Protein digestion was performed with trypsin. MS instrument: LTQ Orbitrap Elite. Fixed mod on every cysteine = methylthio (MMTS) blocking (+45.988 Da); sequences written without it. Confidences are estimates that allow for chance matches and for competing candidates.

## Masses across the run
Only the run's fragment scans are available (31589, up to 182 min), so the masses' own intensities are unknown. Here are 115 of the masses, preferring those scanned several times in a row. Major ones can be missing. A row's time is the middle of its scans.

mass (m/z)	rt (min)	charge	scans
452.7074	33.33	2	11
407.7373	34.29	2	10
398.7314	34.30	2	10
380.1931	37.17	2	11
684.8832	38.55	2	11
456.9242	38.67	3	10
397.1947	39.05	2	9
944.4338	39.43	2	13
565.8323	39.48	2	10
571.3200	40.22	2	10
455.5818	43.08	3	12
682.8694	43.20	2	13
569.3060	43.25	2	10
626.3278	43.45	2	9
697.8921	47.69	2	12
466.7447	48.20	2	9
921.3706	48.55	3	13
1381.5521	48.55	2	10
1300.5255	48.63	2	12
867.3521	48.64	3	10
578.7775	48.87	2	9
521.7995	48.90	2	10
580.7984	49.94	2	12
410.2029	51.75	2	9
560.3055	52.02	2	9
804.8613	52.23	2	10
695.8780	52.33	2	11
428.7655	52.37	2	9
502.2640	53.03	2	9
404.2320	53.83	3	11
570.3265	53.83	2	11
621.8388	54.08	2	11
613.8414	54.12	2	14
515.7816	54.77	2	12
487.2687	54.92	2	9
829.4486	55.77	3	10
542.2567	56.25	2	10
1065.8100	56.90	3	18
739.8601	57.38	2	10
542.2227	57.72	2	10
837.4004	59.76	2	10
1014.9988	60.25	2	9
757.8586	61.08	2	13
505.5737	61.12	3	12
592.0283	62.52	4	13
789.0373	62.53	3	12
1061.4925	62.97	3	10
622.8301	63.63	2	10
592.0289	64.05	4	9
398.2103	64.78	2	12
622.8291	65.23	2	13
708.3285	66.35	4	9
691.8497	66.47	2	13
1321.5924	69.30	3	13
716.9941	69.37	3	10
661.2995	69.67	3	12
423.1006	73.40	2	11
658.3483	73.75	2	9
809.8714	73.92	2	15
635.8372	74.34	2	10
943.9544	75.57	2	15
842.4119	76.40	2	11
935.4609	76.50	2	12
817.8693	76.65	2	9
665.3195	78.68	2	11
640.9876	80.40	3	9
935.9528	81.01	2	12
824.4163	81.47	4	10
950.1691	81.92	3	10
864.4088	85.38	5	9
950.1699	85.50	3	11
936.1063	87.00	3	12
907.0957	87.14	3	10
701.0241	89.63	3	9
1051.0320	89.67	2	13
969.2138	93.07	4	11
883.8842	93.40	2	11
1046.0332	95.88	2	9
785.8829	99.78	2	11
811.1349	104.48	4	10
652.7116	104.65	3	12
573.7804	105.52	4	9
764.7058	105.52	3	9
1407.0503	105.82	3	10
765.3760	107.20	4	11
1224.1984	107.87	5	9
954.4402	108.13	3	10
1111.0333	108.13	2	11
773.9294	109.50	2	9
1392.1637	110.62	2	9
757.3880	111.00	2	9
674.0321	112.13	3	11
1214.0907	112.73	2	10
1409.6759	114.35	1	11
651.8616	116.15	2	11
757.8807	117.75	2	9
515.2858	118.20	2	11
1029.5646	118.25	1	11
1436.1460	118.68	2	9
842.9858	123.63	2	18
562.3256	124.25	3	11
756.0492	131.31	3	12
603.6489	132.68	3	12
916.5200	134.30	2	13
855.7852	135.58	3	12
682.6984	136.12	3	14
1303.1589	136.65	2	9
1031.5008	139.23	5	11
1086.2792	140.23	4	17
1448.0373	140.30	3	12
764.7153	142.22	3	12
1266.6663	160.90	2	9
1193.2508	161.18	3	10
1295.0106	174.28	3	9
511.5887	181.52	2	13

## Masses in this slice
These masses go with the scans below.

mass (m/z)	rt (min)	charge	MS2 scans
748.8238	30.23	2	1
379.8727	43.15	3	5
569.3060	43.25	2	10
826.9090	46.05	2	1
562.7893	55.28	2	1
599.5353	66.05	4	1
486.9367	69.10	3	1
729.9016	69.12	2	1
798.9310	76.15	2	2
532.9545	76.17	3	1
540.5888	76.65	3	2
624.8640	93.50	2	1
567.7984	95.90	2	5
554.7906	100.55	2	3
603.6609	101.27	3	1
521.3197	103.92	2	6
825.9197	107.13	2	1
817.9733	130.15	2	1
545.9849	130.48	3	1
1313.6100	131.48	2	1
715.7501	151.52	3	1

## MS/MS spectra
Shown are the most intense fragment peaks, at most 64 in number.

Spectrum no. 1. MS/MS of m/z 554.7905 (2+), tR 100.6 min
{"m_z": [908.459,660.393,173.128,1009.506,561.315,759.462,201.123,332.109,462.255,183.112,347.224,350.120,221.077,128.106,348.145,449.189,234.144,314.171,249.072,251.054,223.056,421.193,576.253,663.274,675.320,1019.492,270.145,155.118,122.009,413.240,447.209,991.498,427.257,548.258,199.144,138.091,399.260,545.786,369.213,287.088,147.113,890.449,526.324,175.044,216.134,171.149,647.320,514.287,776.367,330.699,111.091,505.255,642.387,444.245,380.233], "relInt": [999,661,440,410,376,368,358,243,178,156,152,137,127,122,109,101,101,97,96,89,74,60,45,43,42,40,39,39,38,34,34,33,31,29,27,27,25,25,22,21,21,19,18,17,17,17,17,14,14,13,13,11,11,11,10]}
Peptide: VTCVVVDISK
Match confidence: 99%
Interpreted peaks: 147.113: y1 | 234.144: y2 | 347.224: y3 | 462.255: y4 | 561.315: y5 | 660.393: y6 | 330.699: y6++ | 759.462: y7 | 380.233: y7++ | 908.459: y8 | 1009.506: y9 | 505.255: y9++ | 201.123: b2 | 350.120: b3 | 449.189: b4 | 548.258: b5 | 647.320: b6 | 216.134: y2-H2O | 444.245: y4-H2O | 642.387: y6-H2O | 890.449: y8-H2O | 991.498: y9-H2O | 183.112: b2-H2O | 332.109: b3-H2O | 173.128: a2 | 421.193: a4 | 545.786: p-H2O++ | 171.149: internal-VV-CO | 199.144: internal-VV | 221.077: internal-CV-CO | 223.056: internal-TC-CO | 249.072: internal-CV | 251.054: internal-TC | 314.171: internal-VVD | 413.240: internal-VVVD | 427.257: internal-VVDI | 447.209: internal-CVVV

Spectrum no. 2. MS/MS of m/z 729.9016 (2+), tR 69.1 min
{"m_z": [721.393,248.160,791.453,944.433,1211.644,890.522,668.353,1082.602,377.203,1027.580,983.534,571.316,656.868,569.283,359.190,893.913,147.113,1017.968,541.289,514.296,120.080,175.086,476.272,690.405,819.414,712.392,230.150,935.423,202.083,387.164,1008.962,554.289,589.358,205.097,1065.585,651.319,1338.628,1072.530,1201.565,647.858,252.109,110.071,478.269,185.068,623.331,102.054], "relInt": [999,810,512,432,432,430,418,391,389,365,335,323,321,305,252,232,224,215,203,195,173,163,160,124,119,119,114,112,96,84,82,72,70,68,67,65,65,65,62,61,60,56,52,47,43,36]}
Peptide: FGLNHVTTLVETK
Match confidence: 99%
Interpreted peaks: 147.113: y1 | 248.160: y2 | 377.203: y3 | 476.272: y4 | 589.358: y5 | 690.405: y6 | 791.453: y7 | 890.522: y8 | 1027.580: y9 | 514.296: y9++ | 571.316: y10++ | 205.097: b2 | 569.283: b5 | 668.353: b6 | 983.534: b9 | 1082.602: b10 | 1211.644: b11 | 230.150: y2-H2O | 359.190: y3-H2O | 647.858: y12-NH3++ | 541.289: a5 | 721.393: p-NH3++ | 252.109: internal-NH | 102.054: E immonium | 110.071: H immonium | 120.080: F immonium

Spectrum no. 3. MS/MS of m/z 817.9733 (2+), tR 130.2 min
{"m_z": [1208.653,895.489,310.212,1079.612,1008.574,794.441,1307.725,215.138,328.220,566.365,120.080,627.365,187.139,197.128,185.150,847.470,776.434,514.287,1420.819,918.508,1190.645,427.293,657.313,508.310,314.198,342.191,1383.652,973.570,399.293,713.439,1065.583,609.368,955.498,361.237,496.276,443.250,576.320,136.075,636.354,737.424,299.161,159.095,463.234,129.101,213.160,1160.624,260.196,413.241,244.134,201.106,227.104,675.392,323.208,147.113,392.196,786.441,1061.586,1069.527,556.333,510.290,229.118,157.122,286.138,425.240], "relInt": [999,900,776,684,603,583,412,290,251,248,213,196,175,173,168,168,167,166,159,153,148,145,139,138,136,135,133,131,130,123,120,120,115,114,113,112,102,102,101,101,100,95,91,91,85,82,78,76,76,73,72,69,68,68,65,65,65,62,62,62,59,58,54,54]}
Peptide: ITLVEALTGTQFTLK
Match confidence: 99%
Interpreted peaks: 147.113: y1 | 260.196: y2 | 508.310: y4 | 737.424: y6 | 794.441: y7 | 895.489: y8 | 1008.574: y9 | 1079.612: y10 | 1208.653: y11 | 1307.725: y12 | 1420.819: y13 | 215.138: b2 | 328.220: b3 | 427.293: b4 | 556.333: b5 | 627.365: b6 | 129.101: y1-H2O | 776.434: y7-H2O | 496.276: y9-NH3++ | 1061.586: y10-H2O | 1190.645: y11-H2O | 197.128: b2-H2O | 310.212: b3-H2O | 609.368: b6-H2O | 399.293: a4 | 213.160: internal-LV | 229.118: internal-VE | 413.241: internal-LVEA | 443.250: internal-TLVE | 120.080: F immonium

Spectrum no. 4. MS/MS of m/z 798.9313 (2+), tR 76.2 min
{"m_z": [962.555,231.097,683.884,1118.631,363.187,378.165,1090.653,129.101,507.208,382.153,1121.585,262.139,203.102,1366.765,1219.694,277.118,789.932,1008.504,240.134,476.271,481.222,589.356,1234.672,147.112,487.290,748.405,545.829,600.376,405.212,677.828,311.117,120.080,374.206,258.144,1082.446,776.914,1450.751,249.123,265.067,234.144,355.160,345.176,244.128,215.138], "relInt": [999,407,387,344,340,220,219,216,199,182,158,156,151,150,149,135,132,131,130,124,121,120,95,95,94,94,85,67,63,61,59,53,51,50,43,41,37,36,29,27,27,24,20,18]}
Peptide: TEFEKPYILITDK
Match confidence: 99%
Interpreted peaks: 147.112: y1 | 262.139: y2 | 363.187: y3 | 476.271: y4 | 589.356: y5 | 962.555: y8 | 1090.653: y9 | 545.829: y9++ | 1219.694: y10 | 1366.765: y11 | 683.884: y11++ | 748.405: y12++ | 231.097: b2 | 378.165: b3 | 507.208: b4 | 1008.504: b8 | 1121.585: b9 | 1234.672: b10 | 1450.751: b12 | 129.101: y1-H2O | 244.128: y2-H2O | 345.176: y3-H2O | 203.102: a2 | 789.932: p-H2O++ | 215.138: internal-IT | 240.134: internal-EK-H2O | 249.123: internal-EF-CO | 258.144: internal-EK | 277.118: internal-EF | 374.206: internal-PYI | 405.212: internal-FEK | 487.290: internal-PYIL | 600.376: internal-PYILI | 120.080: F immonium

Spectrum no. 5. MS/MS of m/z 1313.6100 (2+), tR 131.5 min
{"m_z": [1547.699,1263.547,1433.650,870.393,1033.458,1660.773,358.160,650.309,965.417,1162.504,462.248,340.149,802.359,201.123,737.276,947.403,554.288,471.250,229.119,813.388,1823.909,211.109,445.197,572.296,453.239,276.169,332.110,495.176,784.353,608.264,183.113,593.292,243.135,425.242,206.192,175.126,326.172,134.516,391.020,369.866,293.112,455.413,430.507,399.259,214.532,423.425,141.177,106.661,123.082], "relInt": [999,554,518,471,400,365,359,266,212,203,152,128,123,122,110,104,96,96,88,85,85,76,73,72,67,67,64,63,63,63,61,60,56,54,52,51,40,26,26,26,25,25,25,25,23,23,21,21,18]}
Peptide: EVEITDDYINGLTEYGYGMWTR picked at isotope +1
Match confidence: 90%
Interpreted peaks: 276.169: y2 | 462.248: y3 | 593.292: y4 | 650.309: y5 | 870.393: y7 | 1033.458: y8 | 1162.504: y9 | 1263.547: y10 | 1433.650: y12 | 1547.699: y13 | 1660.773: y14 | 229.119: b2 | 358.160: b3 | 471.250: b4 | 572.296: b5 | 802.359: b7 | 965.417: b8 | 211.109: b2-H2O | 340.149: b3-H2O | 453.239: b4-H2O | 554.288: b5-H2O | 947.403: b8-H2O | 201.123: a2 | 243.135: internal-EI | 293.112: internal-EY | 332.110: internal-TDD | 445.197: internal-ITDD | 495.176: internal-TDDY

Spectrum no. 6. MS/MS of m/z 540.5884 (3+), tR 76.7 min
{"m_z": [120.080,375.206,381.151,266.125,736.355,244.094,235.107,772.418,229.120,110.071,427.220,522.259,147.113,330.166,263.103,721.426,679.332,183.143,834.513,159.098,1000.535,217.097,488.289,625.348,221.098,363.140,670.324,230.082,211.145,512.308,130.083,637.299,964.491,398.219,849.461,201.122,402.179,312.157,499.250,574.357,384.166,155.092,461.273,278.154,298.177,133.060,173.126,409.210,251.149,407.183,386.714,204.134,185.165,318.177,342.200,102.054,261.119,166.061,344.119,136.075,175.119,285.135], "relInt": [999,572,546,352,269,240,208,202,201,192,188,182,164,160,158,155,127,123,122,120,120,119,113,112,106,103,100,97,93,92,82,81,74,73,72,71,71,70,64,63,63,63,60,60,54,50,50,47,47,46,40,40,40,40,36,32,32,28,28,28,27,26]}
Peptide: FDNNEEVFHIPMK
Match confidence: 99%
Interpreted peaks: 147.113: y1 | 278.154: y2 | 375.206: y3 | 488.289: y4 | 625.348: y5 | 772.418: y6 | 386.714: y6++ | 1000.535: y8 | 679.332: y11++ | 263.103: b2 | 670.324: y11-H2O++ | 235.107: a2 | 344.119: internal-DNN | 398.219: internal-FHI | 102.054: E immonium | 110.071: H immonium | 120.080: F immonium

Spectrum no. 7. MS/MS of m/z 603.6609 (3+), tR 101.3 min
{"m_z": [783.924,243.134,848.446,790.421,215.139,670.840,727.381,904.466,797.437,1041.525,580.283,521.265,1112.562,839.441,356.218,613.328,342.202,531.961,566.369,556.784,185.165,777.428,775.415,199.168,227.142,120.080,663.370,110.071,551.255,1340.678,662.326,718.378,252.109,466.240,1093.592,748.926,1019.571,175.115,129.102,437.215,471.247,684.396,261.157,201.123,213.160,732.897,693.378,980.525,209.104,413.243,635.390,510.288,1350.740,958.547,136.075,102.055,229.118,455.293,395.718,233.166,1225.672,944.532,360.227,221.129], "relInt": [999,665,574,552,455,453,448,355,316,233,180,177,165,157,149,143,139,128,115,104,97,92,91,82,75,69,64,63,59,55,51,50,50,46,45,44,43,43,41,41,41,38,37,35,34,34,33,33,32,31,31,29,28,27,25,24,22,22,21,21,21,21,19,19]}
Peptide: IELLDIAHNPLNGYAR
Match confidence: 50%
Other possibilities: IELIDIAHNPLNGYAR, probability 50%
Interpreted peaks (first sequence): 466.240: y4 | 580.283: y5 | 693.378: y6 | 790.421: y7 | 395.718: y7++ | 904.466: y8 | 1041.525: y9 | 521.265: y9++ | 1112.562: y10 | 556.784: y10++ | 613.328: y11++ | 1340.678: y12 | 670.840: y12++ | 727.381: y13++ | 783.924: y14++ | 848.446: y15++ | 243.134: b2 | 356.218: b3 | 510.288: b9++ | 662.326: y12-NH3++ | 718.378: y13-H2O++ | 775.415: y14-NH3++ | 839.441: y15-H2O++ | 663.370: b12-H2O++ | 215.139: a2 | 201.123: internal-LD-CO | 209.104: internal-AH | 229.118: internal-LD | 252.109: internal-HN | 342.202: internal-LLD | 413.243: internal-LDIA | 437.215: internal-DIAH | 471.247: internal-ELLD | 102.055: E immonium | 110.071: H immonium | 136.075: Y immonium

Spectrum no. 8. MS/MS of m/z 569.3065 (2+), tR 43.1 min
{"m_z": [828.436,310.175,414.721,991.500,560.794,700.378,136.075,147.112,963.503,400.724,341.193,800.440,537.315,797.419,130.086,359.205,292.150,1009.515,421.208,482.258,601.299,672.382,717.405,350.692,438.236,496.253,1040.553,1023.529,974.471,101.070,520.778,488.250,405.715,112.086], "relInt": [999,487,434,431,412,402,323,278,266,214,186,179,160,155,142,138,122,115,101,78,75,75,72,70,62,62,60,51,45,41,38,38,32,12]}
Peptide: PSRPVYQYK
Match confidence: 99%
Interpreted peaks: 147.112: y1 | 310.175: y2 | 438.236: y3 | 601.299: y4 | 797.419: y6 | 1040.553: y8 | 520.778: y8++ | 341.193: b3 | 537.315: b5 | 700.378: b6 | 350.692: b6++ | 828.436: b7 | 414.721: b7++ | 991.500: b8 | 496.253: b8++ | 130.086: y1-NH3 | 421.208: y3-NH3 | 1023.529: y8-NH3 | 405.715: b7-H2O++ | 974.471: b8-NH3 | 672.382: a6 | 800.440: a7 | 963.503: a8 | 560.794: p-NH3++ | 488.250: internal-PVYQ | 101.070: Q immonium | 112.086: R-NH3 immonium | 136.075: Y immonium

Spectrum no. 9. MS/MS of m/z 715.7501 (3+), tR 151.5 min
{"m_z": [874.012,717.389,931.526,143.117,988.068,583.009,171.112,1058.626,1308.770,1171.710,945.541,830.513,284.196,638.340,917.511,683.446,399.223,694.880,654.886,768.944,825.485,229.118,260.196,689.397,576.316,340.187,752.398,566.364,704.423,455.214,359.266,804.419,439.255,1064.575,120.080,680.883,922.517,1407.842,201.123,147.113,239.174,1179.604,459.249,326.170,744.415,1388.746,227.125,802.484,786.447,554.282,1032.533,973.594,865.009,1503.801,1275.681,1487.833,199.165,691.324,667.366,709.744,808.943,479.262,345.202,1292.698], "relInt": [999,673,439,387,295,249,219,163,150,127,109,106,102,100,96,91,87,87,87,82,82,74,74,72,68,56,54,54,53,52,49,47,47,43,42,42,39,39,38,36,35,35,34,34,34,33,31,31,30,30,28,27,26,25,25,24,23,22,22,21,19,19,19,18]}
Peptide: GLLDPLEVHLLDFPNIVIK
Match confidence: 99%
Interpreted peaks: 147.113: y1 | 260.196: y2 | 359.266: y3 | 683.446: y6 | 830.513: y7 | 945.541: y8 | 1058.626: y9 | 1171.710: y10 | 1308.770: y11 | 654.886: y11++ | 1407.842: y12 | 704.423: y12++ | 768.944: y13++ | 825.485: y14++ | 874.012: y15++ | 931.526: y16++ | 988.068: y17++ | 171.112: b2 | 284.196: b3 | 399.223: b4 | 865.009: y15-H2O++ | 922.517: y16-H2O++ | 143.117: a2 | 709.744: p-H2O+++ | 201.123: internal-LD-CO | 229.118: internal-LD | 326.170: internal-LDP | 340.187: internal-PLE | 439.255: internal-LLDP | 455.214: internal-DPLE | 479.262: internal-LEVH | 576.316: internal-PLEVH | 689.397: internal-PLEVHL | 120.080: F immonium

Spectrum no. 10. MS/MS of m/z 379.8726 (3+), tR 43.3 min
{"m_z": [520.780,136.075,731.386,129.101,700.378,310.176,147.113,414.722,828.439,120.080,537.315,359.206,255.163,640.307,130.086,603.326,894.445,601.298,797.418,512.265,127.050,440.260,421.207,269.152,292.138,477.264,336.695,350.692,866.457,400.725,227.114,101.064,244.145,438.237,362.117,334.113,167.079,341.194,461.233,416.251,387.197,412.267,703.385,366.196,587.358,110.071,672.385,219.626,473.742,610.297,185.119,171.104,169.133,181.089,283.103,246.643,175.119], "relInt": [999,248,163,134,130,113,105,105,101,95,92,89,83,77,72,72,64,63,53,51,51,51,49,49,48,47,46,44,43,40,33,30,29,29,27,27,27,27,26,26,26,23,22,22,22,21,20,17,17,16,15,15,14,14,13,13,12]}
Same neutral mass as scan 8, at another charge and at about the same time. Recurring here: scan 8's b6++, b7, b7++, y1, y2, y4, y6 and y8++.
Peptide: PSRPVYQYK
Match confidence: 99%
Interpreted peaks: 147.113: y1 | 310.176: y2 | 601.298: y4 | 797.418: y6 | 477.264: y7++ | 520.780: y8++ | 341.194: b3 | 219.626: b4++ | 537.315: b5 | 700.378: b6 | 350.692: b6++ | 828.439: b7 | 414.722: b7++ | 129.101: y1-H2O | 130.086: y1-NH3 | 421.207: y3-NH3 | 512.265: y8-NH3++ | 167.079: b2-H2O | 672.385: a6 | 440.260: internal-SRPV | 136.075: Y immonium

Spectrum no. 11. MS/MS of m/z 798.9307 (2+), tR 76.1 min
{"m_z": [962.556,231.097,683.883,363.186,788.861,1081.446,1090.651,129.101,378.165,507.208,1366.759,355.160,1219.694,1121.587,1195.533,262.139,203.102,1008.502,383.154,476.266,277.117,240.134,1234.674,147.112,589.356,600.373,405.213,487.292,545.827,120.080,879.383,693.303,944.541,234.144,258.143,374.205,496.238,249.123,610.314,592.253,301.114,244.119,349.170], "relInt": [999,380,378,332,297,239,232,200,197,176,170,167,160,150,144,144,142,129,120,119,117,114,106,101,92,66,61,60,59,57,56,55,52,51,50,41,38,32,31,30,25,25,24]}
The same precursor as scan 4 and at about the same time. The peaks in common include that scan's y4, y5, y8, y9, y9++, y10, y11 and y11++.
Peptide: TEFEKPYILITDK
Match confidence: 99%
Interpreted peaks: 147.112: y1 | 262.139: y2 | 363.186: y3 | 476.266: y4 | 589.356: y5 | 962.556: y8 | 1090.651: y9 | 545.827: y9++ | 1219.694: y10 | 1366.759: y11 | 683.883: y11++ | 231.097: b2 | 378.165: b3 | 507.208: b4 | 1008.502: b8 | 1121.587: b9 | 1234.674: b10 | 129.101: y1-H2O | 944.541: y8-H2O | 496.238: b8-NH3++ | 203.102: a2 | 240.134: internal-EK-H2O | 249.123: internal-EF-CO | 258.143: internal-EK | 277.117: internal-EF | 374.205: internal-PYI | 405.213: internal-FEK | 487.292: internal-PYIL | 600.373: internal-PYILI | 120.080: F immonium

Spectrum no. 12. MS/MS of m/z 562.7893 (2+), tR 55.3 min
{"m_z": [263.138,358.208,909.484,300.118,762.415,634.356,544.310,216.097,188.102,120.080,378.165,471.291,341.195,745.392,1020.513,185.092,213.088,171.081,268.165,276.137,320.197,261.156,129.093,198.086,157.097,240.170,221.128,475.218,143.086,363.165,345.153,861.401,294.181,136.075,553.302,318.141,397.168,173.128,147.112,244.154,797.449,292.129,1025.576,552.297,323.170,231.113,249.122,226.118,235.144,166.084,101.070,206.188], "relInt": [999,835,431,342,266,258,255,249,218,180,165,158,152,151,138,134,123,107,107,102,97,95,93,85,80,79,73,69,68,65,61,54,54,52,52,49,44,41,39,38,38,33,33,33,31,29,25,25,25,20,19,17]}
Peptide: NTFQYLPNK
Match confidence: 99%
Interpreted peaks: 147.112: y1 | 261.156: y2 | 358.208: y3 | 471.291: y4 | 634.356: y5 | 762.415: y6 | 909.484: y7 | 216.097: b2 | 363.165: b3 | 745.392: y6-NH3 | 198.086: b2-H2O | 345.153: b3-H2O | 188.102: a2 | 221.128: internal-TF-CO | 231.113: internal-TF-H2O | 249.122: internal-TF | 292.129: internal-QY | 101.070: Q immonium | 120.080: F immonium | 136.075: Y immonium

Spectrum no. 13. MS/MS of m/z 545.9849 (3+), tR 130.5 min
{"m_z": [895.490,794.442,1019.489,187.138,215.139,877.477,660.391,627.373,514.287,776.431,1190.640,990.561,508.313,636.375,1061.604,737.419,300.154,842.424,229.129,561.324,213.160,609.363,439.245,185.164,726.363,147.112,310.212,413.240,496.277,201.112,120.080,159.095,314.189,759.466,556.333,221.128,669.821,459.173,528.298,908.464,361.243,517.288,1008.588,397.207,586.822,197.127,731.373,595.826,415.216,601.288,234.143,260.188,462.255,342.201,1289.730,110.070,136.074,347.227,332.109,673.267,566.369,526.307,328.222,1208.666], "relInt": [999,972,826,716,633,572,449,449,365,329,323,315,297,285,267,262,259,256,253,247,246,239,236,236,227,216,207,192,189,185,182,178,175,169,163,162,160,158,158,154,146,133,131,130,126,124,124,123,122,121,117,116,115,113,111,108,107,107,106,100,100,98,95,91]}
Peptide: ITLVEALTGTQFTLK picked at isotope +1
Match confidence: 99%
Interpreted peaks: 147.112: y1 | 361.243: y3 | 508.313: y4 | 636.375: y5 | 737.419: y6 | 794.442: y7 | 895.490: y8 | 1008.588: y9 | 1208.666: y11 | 215.139: b2 | 328.222: b3 | 556.333: b5 | 627.373: b6 | 776.431: y7-H2O | 877.477: y8-H2O | 439.245: y8-H2O++ | 990.561: y9-H2O | 496.277: y9-NH3++ | 1061.604: y10-H2O | 1190.640: y11-H2O | 595.826: y11-H2O++ | 1289.730: y12-H2O | 197.127: b2-H2O | 310.212: b3-H2O | 609.363: b6-H2O | 185.164: internal-LV-CO | 213.160: internal-LV | 300.154: internal-VEA | 342.201: internal-LVE | 413.240: internal-LVEA | 415.216: internal-EALT | 120.080: F immonium

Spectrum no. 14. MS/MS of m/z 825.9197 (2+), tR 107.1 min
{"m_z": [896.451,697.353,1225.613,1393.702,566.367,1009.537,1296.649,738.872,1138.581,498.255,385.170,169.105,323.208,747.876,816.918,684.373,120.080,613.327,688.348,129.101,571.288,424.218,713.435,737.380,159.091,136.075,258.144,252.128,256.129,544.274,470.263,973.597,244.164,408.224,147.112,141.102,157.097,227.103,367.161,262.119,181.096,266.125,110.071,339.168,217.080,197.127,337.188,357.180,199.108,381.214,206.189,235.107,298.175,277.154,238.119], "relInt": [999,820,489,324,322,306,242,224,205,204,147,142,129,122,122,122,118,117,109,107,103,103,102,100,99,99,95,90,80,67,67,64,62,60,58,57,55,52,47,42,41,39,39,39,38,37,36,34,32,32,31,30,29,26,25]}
Peptide: VGTPASELPDLFNYK
Match confidence: 99%
Interpreted peaks: 147.112: y1 | 424.218: y3 | 571.288: y4 | 684.373: y5 | 896.451: y7 | 1009.537: y8 | 1138.581: y9 | 1225.613: y10 | 1296.649: y11 | 1393.702: y12 | 697.353: y12++ | 747.876: y13++ | 157.097: b2 | 258.144: b3 | 688.348: y12-H2O++ | 738.872: y13-H2O++ | 337.188: b4-H2O | 408.224: b5-H2O | 737.380: b8-H2O | 129.101: a2 | 816.918: p-H2O++ | 181.096: internal-TP-H2O | 199.108: internal-TP | 217.080: internal-SE | 238.119: internal-GTP-H2O | 256.129: internal-GTP | 262.119: internal-FN | 385.170: internal-PASE | 498.255: internal-PASEL | 120.080: F immonium | 136.075: Y immonium

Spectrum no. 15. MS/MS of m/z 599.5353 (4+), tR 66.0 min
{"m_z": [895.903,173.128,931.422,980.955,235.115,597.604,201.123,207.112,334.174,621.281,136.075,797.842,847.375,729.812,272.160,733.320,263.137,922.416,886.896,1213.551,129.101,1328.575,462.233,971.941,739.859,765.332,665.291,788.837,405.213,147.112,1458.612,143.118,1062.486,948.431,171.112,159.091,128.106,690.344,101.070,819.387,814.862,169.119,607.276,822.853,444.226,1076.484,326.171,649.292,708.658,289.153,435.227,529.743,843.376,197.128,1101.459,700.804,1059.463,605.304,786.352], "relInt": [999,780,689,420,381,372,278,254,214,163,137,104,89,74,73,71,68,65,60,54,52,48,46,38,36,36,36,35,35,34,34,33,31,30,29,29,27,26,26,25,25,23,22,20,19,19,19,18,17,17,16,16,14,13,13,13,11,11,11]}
Peptide: TVAYVAPVEHDHQEEIDEWK
Match confidence: 99%
Interpreted peaks: 147.112: y1 | 462.233: y3 | 690.344: y5 | 819.387: y6 | 948.431: y7 | 1076.484: y8 | 1213.551: y9 | 607.276: y9++ | 1328.575: y10 | 733.320: y11++ | 797.842: y12++ | 847.375: y13++ | 895.903: y14++ | 597.604: y14+++ | 931.422: y15++ | 621.281: y15+++ | 980.955: y16++ | 1062.486: y17++ | 708.658: y17+++ | 201.123: b2 | 272.160: b3 | 435.227: b4 | 129.101: y1-H2O | 444.226: y3-H2O | 1059.463: y8-NH3 | 529.743: y8-H2O++ | 788.837: y12-H2O++ | 886.896: y14-H2O++ | 922.416: y15-H2O++ | 971.941: y16-H2O++ | 173.128: a2 | 143.118: internal-VA-CO | 171.112: internal-VA | 197.128: internal-PV | 263.137: internal-YV | 326.171: internal-PVE | 334.174: internal-VAY | 405.213: internal-AYVA | 101.070: Q immonium | 136.075: Y immonium | 159.091: W immonium

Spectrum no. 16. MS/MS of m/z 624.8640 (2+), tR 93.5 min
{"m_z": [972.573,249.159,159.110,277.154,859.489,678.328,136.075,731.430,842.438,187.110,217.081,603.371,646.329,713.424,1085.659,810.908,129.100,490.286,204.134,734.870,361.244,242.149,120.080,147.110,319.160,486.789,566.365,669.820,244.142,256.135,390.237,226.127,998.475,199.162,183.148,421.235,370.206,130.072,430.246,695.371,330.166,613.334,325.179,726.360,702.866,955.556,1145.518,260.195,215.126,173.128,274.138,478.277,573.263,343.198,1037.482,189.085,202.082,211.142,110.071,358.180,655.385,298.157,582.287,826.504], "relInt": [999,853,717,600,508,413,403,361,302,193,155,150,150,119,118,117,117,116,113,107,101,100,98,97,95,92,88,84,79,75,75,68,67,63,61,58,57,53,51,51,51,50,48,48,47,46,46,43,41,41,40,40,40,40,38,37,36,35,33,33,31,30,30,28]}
Peptide: YLLQQLETIK
Match confidence: 99%
Interpreted peaks: 147.110: y1 | 260.195: y2 | 361.244: y3 | 490.286: y4 | 603.371: y5 | 731.430: y6 | 859.489: y7 | 430.246: y7++ | 972.573: y8 | 486.789: y8++ | 1085.659: y9 | 277.154: b2 | 390.237: b3 | 129.100: y1-H2O | 713.424: y6-H2O | 478.277: y8-NH3++ | 249.159: a2 | 242.149: internal-LQ | 370.206: internal-LQQ | 136.075: Y immonium

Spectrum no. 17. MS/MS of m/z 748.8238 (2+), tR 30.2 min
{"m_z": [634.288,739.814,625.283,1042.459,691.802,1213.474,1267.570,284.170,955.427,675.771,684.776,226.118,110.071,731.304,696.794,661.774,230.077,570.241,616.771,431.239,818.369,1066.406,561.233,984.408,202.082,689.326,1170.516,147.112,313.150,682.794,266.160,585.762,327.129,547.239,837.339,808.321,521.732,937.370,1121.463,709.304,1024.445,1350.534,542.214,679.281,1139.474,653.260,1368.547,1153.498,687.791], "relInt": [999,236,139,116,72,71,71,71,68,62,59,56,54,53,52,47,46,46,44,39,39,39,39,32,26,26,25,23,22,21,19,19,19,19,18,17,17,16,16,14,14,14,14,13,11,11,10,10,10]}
Peptide: NDPQSHEEEFHK
Match confidence: 99%
Interpreted peaks: 147.112: y1 | 284.170: y2 | 431.239: y3 | 689.326: y5 | 818.369: y6 | 955.427: y7 | 1042.459: y8 | 521.732: y8++ | 1170.516: y9 | 585.762: y9++ | 1267.570: y10 | 634.288: y10++ | 691.802: y11++ | 230.077: b2 | 327.129: b3 | 679.281: b6 | 808.321: b7 | 937.370: b8 | 1066.406: b9 | 1213.474: b10 | 1350.534: b11 | 675.771: b11++ | 266.160: y2-H2O | 1024.445: y8-H2O | 1153.498: y9-NH3 | 625.283: y10-H2O++ | 682.794: y11-H2O++ | 202.082: a2 | 739.814: p-H2O++ | 226.118: internal-PQ | 313.150: internal-PQS | 110.071: H immonium

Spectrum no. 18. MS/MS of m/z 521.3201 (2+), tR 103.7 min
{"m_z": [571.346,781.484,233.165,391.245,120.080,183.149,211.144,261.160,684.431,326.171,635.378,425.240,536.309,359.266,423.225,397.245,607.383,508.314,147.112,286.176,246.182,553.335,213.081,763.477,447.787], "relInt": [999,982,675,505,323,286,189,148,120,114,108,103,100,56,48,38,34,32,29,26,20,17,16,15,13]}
Peptide: FLPLPDLVK
Match confidence: 99%
Interpreted peaks: 147.112: y1 | 246.182: y2 | 359.266: y3 | 571.346: y5 | 286.176: y5++ | 684.431: y6 | 781.484: y7 | 391.245: y7++ | 447.787: y8++ | 261.160: b2 | 553.335: y5-H2O | 763.477: y7-H2O | 233.165: a2 | 183.149: internal-LP-CO | 211.144: internal-LP | 326.171: internal-LPD | 423.225: internal-PLPD | 425.240: internal-PDLV | 536.309: internal-PLPDL | 635.378: internal-PLPDLV | 120.080: F immonium

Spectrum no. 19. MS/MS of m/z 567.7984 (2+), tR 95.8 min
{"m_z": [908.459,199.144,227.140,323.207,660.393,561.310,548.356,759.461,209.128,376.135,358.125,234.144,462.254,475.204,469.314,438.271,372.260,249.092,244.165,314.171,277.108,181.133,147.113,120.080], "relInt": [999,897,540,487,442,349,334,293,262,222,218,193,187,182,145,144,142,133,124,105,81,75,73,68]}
Against scan 1, this peptide measures about 26.02 Da heavier. Shared peaks include that scan's y1, y2, y4, y6, y7 and y8. Shifted by that mass: that scan's b2 to 227.140, b3 to 376.135, b4 to 475.204.
Peptide: (+26)-VTCVVVDISK
Match confidence: 85%
Interpreted peaks: 147.113: y1 | 234.144: y2 | 462.254: y4 | 660.393: y6 | 759.461: y7 | 908.459: y8 | 227.140: b2 | 376.135: b3 | 475.204: b4 | 209.128: b2-H2O | 358.125: b3-H2O | 199.144: a2 | 314.171: internal-VVD

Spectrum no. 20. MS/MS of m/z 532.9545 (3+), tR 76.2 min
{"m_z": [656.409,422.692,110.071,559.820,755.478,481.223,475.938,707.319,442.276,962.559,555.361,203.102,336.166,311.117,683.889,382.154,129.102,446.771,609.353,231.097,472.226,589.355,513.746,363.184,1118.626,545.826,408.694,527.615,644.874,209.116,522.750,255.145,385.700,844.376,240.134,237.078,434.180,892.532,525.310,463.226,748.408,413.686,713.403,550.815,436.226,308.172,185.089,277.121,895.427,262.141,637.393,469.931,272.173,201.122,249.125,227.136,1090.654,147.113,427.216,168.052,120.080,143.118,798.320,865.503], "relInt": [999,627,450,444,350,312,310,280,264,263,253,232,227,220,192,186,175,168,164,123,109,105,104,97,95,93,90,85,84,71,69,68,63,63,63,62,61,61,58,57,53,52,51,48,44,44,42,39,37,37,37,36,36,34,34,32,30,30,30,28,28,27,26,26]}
Same neutral mass as scan 11, in a different charge state and at about the same time. The peaks in common include that scan's y1, y2, y3, y5, y8, y9, y9++ and y11++.
Peptide: TEFEKPYILITDK
Match confidence: 99%
Interpreted peaks: 147.113: y1 | 262.141: y2 | 363.184: y3 | 589.355: y5 | 865.503: y7 | 962.559: y8 | 1090.654: y9 | 545.826: y9++ | 683.889: y11++ | 748.408: y12++ | 231.097: b2 | 895.427: b7 | 129.102: y1-H2O | 203.102: a2 | 120.080: F immonium

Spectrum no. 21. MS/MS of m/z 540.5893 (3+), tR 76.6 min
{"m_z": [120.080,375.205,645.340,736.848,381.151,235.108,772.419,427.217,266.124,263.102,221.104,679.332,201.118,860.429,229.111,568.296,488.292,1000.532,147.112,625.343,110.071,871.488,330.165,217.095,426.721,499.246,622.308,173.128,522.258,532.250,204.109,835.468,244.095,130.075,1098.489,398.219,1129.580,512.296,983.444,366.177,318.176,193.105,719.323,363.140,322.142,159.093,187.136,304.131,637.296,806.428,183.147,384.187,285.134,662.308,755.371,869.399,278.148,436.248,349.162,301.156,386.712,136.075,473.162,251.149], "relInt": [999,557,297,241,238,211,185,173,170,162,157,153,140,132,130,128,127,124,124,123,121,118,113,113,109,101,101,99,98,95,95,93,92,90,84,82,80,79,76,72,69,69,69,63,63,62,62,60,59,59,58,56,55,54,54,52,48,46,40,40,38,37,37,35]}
The same precursor as scan 6 and at about the same time. Recurring here: scan 6's y1, y3, y4, y5, y6, y6++, y8 and y11++.
Peptide: FDNNEEVFHIPMK
Match confidence: 99%
Interpreted peaks: 147.112: y1 | 375.205: y3 | 488.292: y4 | 625.343: y5 | 772.419: y6 | 386.712: y6++ | 871.488: y7 | 436.248: y7++ | 1000.532: y8 | 1129.580: y9 | 622.308: y10++ | 679.332: y11++ | 736.848: y12++ | 263.102: b2 | 235.108: a2 | 244.095: internal-NE | 251.149: internal-HI | 285.134: internal-FH | 398.219: internal-FHI | 473.162: internal-DNNE | 110.071: H immonium | 120.080: F immonium

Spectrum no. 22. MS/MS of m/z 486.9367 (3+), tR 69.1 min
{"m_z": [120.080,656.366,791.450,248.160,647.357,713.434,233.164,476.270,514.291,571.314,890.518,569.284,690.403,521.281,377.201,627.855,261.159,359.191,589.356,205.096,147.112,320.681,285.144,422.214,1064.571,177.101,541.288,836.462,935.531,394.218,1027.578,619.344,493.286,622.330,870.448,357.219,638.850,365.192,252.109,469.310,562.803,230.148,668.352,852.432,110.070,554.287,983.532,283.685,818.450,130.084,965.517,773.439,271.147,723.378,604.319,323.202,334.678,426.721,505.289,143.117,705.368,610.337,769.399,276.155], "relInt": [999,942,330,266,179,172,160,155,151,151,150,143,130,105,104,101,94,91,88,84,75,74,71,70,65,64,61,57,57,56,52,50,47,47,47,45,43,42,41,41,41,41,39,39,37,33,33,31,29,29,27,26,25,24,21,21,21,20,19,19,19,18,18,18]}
The same neutral mass as scan 2, in a different charge state and at about the same time. Shared peaks include that scan's y4, y5, y6, y7, y8, y9, y9++ and y10++.
Peptide: FGLNHVTTLVETK
Match confidence: 99%
Interpreted peaks: 147.112: y1 | 248.160: y2 | 377.201: y3 | 476.270: y4 | 589.356: y5 | 690.403: y6 | 791.450: y7 | 890.518: y8 | 1027.578: y9 | 514.291: y9++ | 571.314: y10++ | 627.855: y11++ | 656.366: y12++ | 205.096: b2 | 569.284: b5 | 285.144: b5++ | 668.352: b6 | 334.678: b6++ | 769.399: b7 | 870.448: b8 | 983.532: b9 | 130.084: y1-NH3 | 230.148: y2-H2O | 359.191: y3-H2O | 773.439: y7-H2O | 505.289: y9-H2O++ | 562.803: y10-NH3++ | 619.344: y11-NH3++ | 647.357: y12-H2O++ | 852.432: b8-H2O | 426.721: b8-H2O++ | 965.517: b9-H2O | 177.101: a2 | 541.288: a5 | 252.109: internal-NH | 365.192: internal-LNH | 422.214: internal-GLNH | 110.070: H immonium | 120.080: F immonium

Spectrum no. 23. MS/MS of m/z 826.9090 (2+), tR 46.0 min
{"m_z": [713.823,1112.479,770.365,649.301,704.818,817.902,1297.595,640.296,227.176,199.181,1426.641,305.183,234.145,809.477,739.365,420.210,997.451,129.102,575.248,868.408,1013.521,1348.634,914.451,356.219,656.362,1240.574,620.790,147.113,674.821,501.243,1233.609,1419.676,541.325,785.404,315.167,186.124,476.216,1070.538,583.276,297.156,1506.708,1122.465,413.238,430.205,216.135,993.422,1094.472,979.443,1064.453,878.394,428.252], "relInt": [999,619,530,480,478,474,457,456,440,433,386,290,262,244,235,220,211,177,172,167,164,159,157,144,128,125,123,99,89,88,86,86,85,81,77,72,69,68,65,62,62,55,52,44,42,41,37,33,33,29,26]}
Peptide: LLEGKDEEVGYDASK
Match confidence: 90%
Interpreted peaks: 147.113: y1 | 234.145: y2 | 305.183: y3 | 420.210: y4 | 583.276: y5 | 640.296: y6 | 739.365: y7 | 868.408: y8 | 997.451: y9 | 1112.479: y10 | 1240.574: y11 | 620.790: y11++ | 1297.595: y12 | 649.301: y12++ | 1426.641: y13 | 713.823: y13++ | 770.365: y14++ | 227.176: b2 | 356.219: b3 | 413.238: b4 | 656.362: b6 | 785.404: b7 | 914.451: b8 | 1013.521: b9 | 1070.538: b10 | 1233.609: b11 | 1348.634: b12 | 674.821: b12++ | 1419.676: b13 | 1506.708: b14 | 129.102: y1-H2O | 216.135: y2-H2O | 979.443: y9-H2O | 1094.472: y10-H2O | 704.818: y13-H2O++ | 199.181: a2 | 817.902: p-H2O++ | 186.124: internal-GK | 297.156: internal-EGK-H2O | 315.167: internal-EGK | 428.252: internal-LEGK

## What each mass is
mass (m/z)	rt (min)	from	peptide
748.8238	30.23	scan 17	NDPQSHEEEFHK
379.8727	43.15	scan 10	PSRPVYQYK
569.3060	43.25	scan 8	PSRPVYQYK
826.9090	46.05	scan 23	LLEGKDEEVGYDASK
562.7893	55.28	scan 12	NTFQYLPNK
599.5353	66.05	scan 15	TVAYVAPVEHDHQEEIDEWK
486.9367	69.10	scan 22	FGLNHVTTLVETK
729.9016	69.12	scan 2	FGLNHVTTLVETK
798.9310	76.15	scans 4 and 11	TEFEKPYILITDK
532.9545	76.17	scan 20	TEFEKPYILITDK
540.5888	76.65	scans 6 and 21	FDNNEEVFHIPMK
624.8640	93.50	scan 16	YLLQQLETIK
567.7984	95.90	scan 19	(+26)-VTCVVVDISK
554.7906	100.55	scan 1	VTCVVVDISK
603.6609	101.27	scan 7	IELLDIAHNPLNGYAR (I or L uncertain)
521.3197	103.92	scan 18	FLPLPDLVK
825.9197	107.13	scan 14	VGTPASELPDLFNYK
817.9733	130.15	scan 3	ITLVEALTGTQFTLK
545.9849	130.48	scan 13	ITLVEALTGTQFTLK picked at isotope +1
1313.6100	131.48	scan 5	EVEITDDYINGLTEYGYGMWTR picked at isotope +1
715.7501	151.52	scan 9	GLLDPLEVHLLDFPNIVIK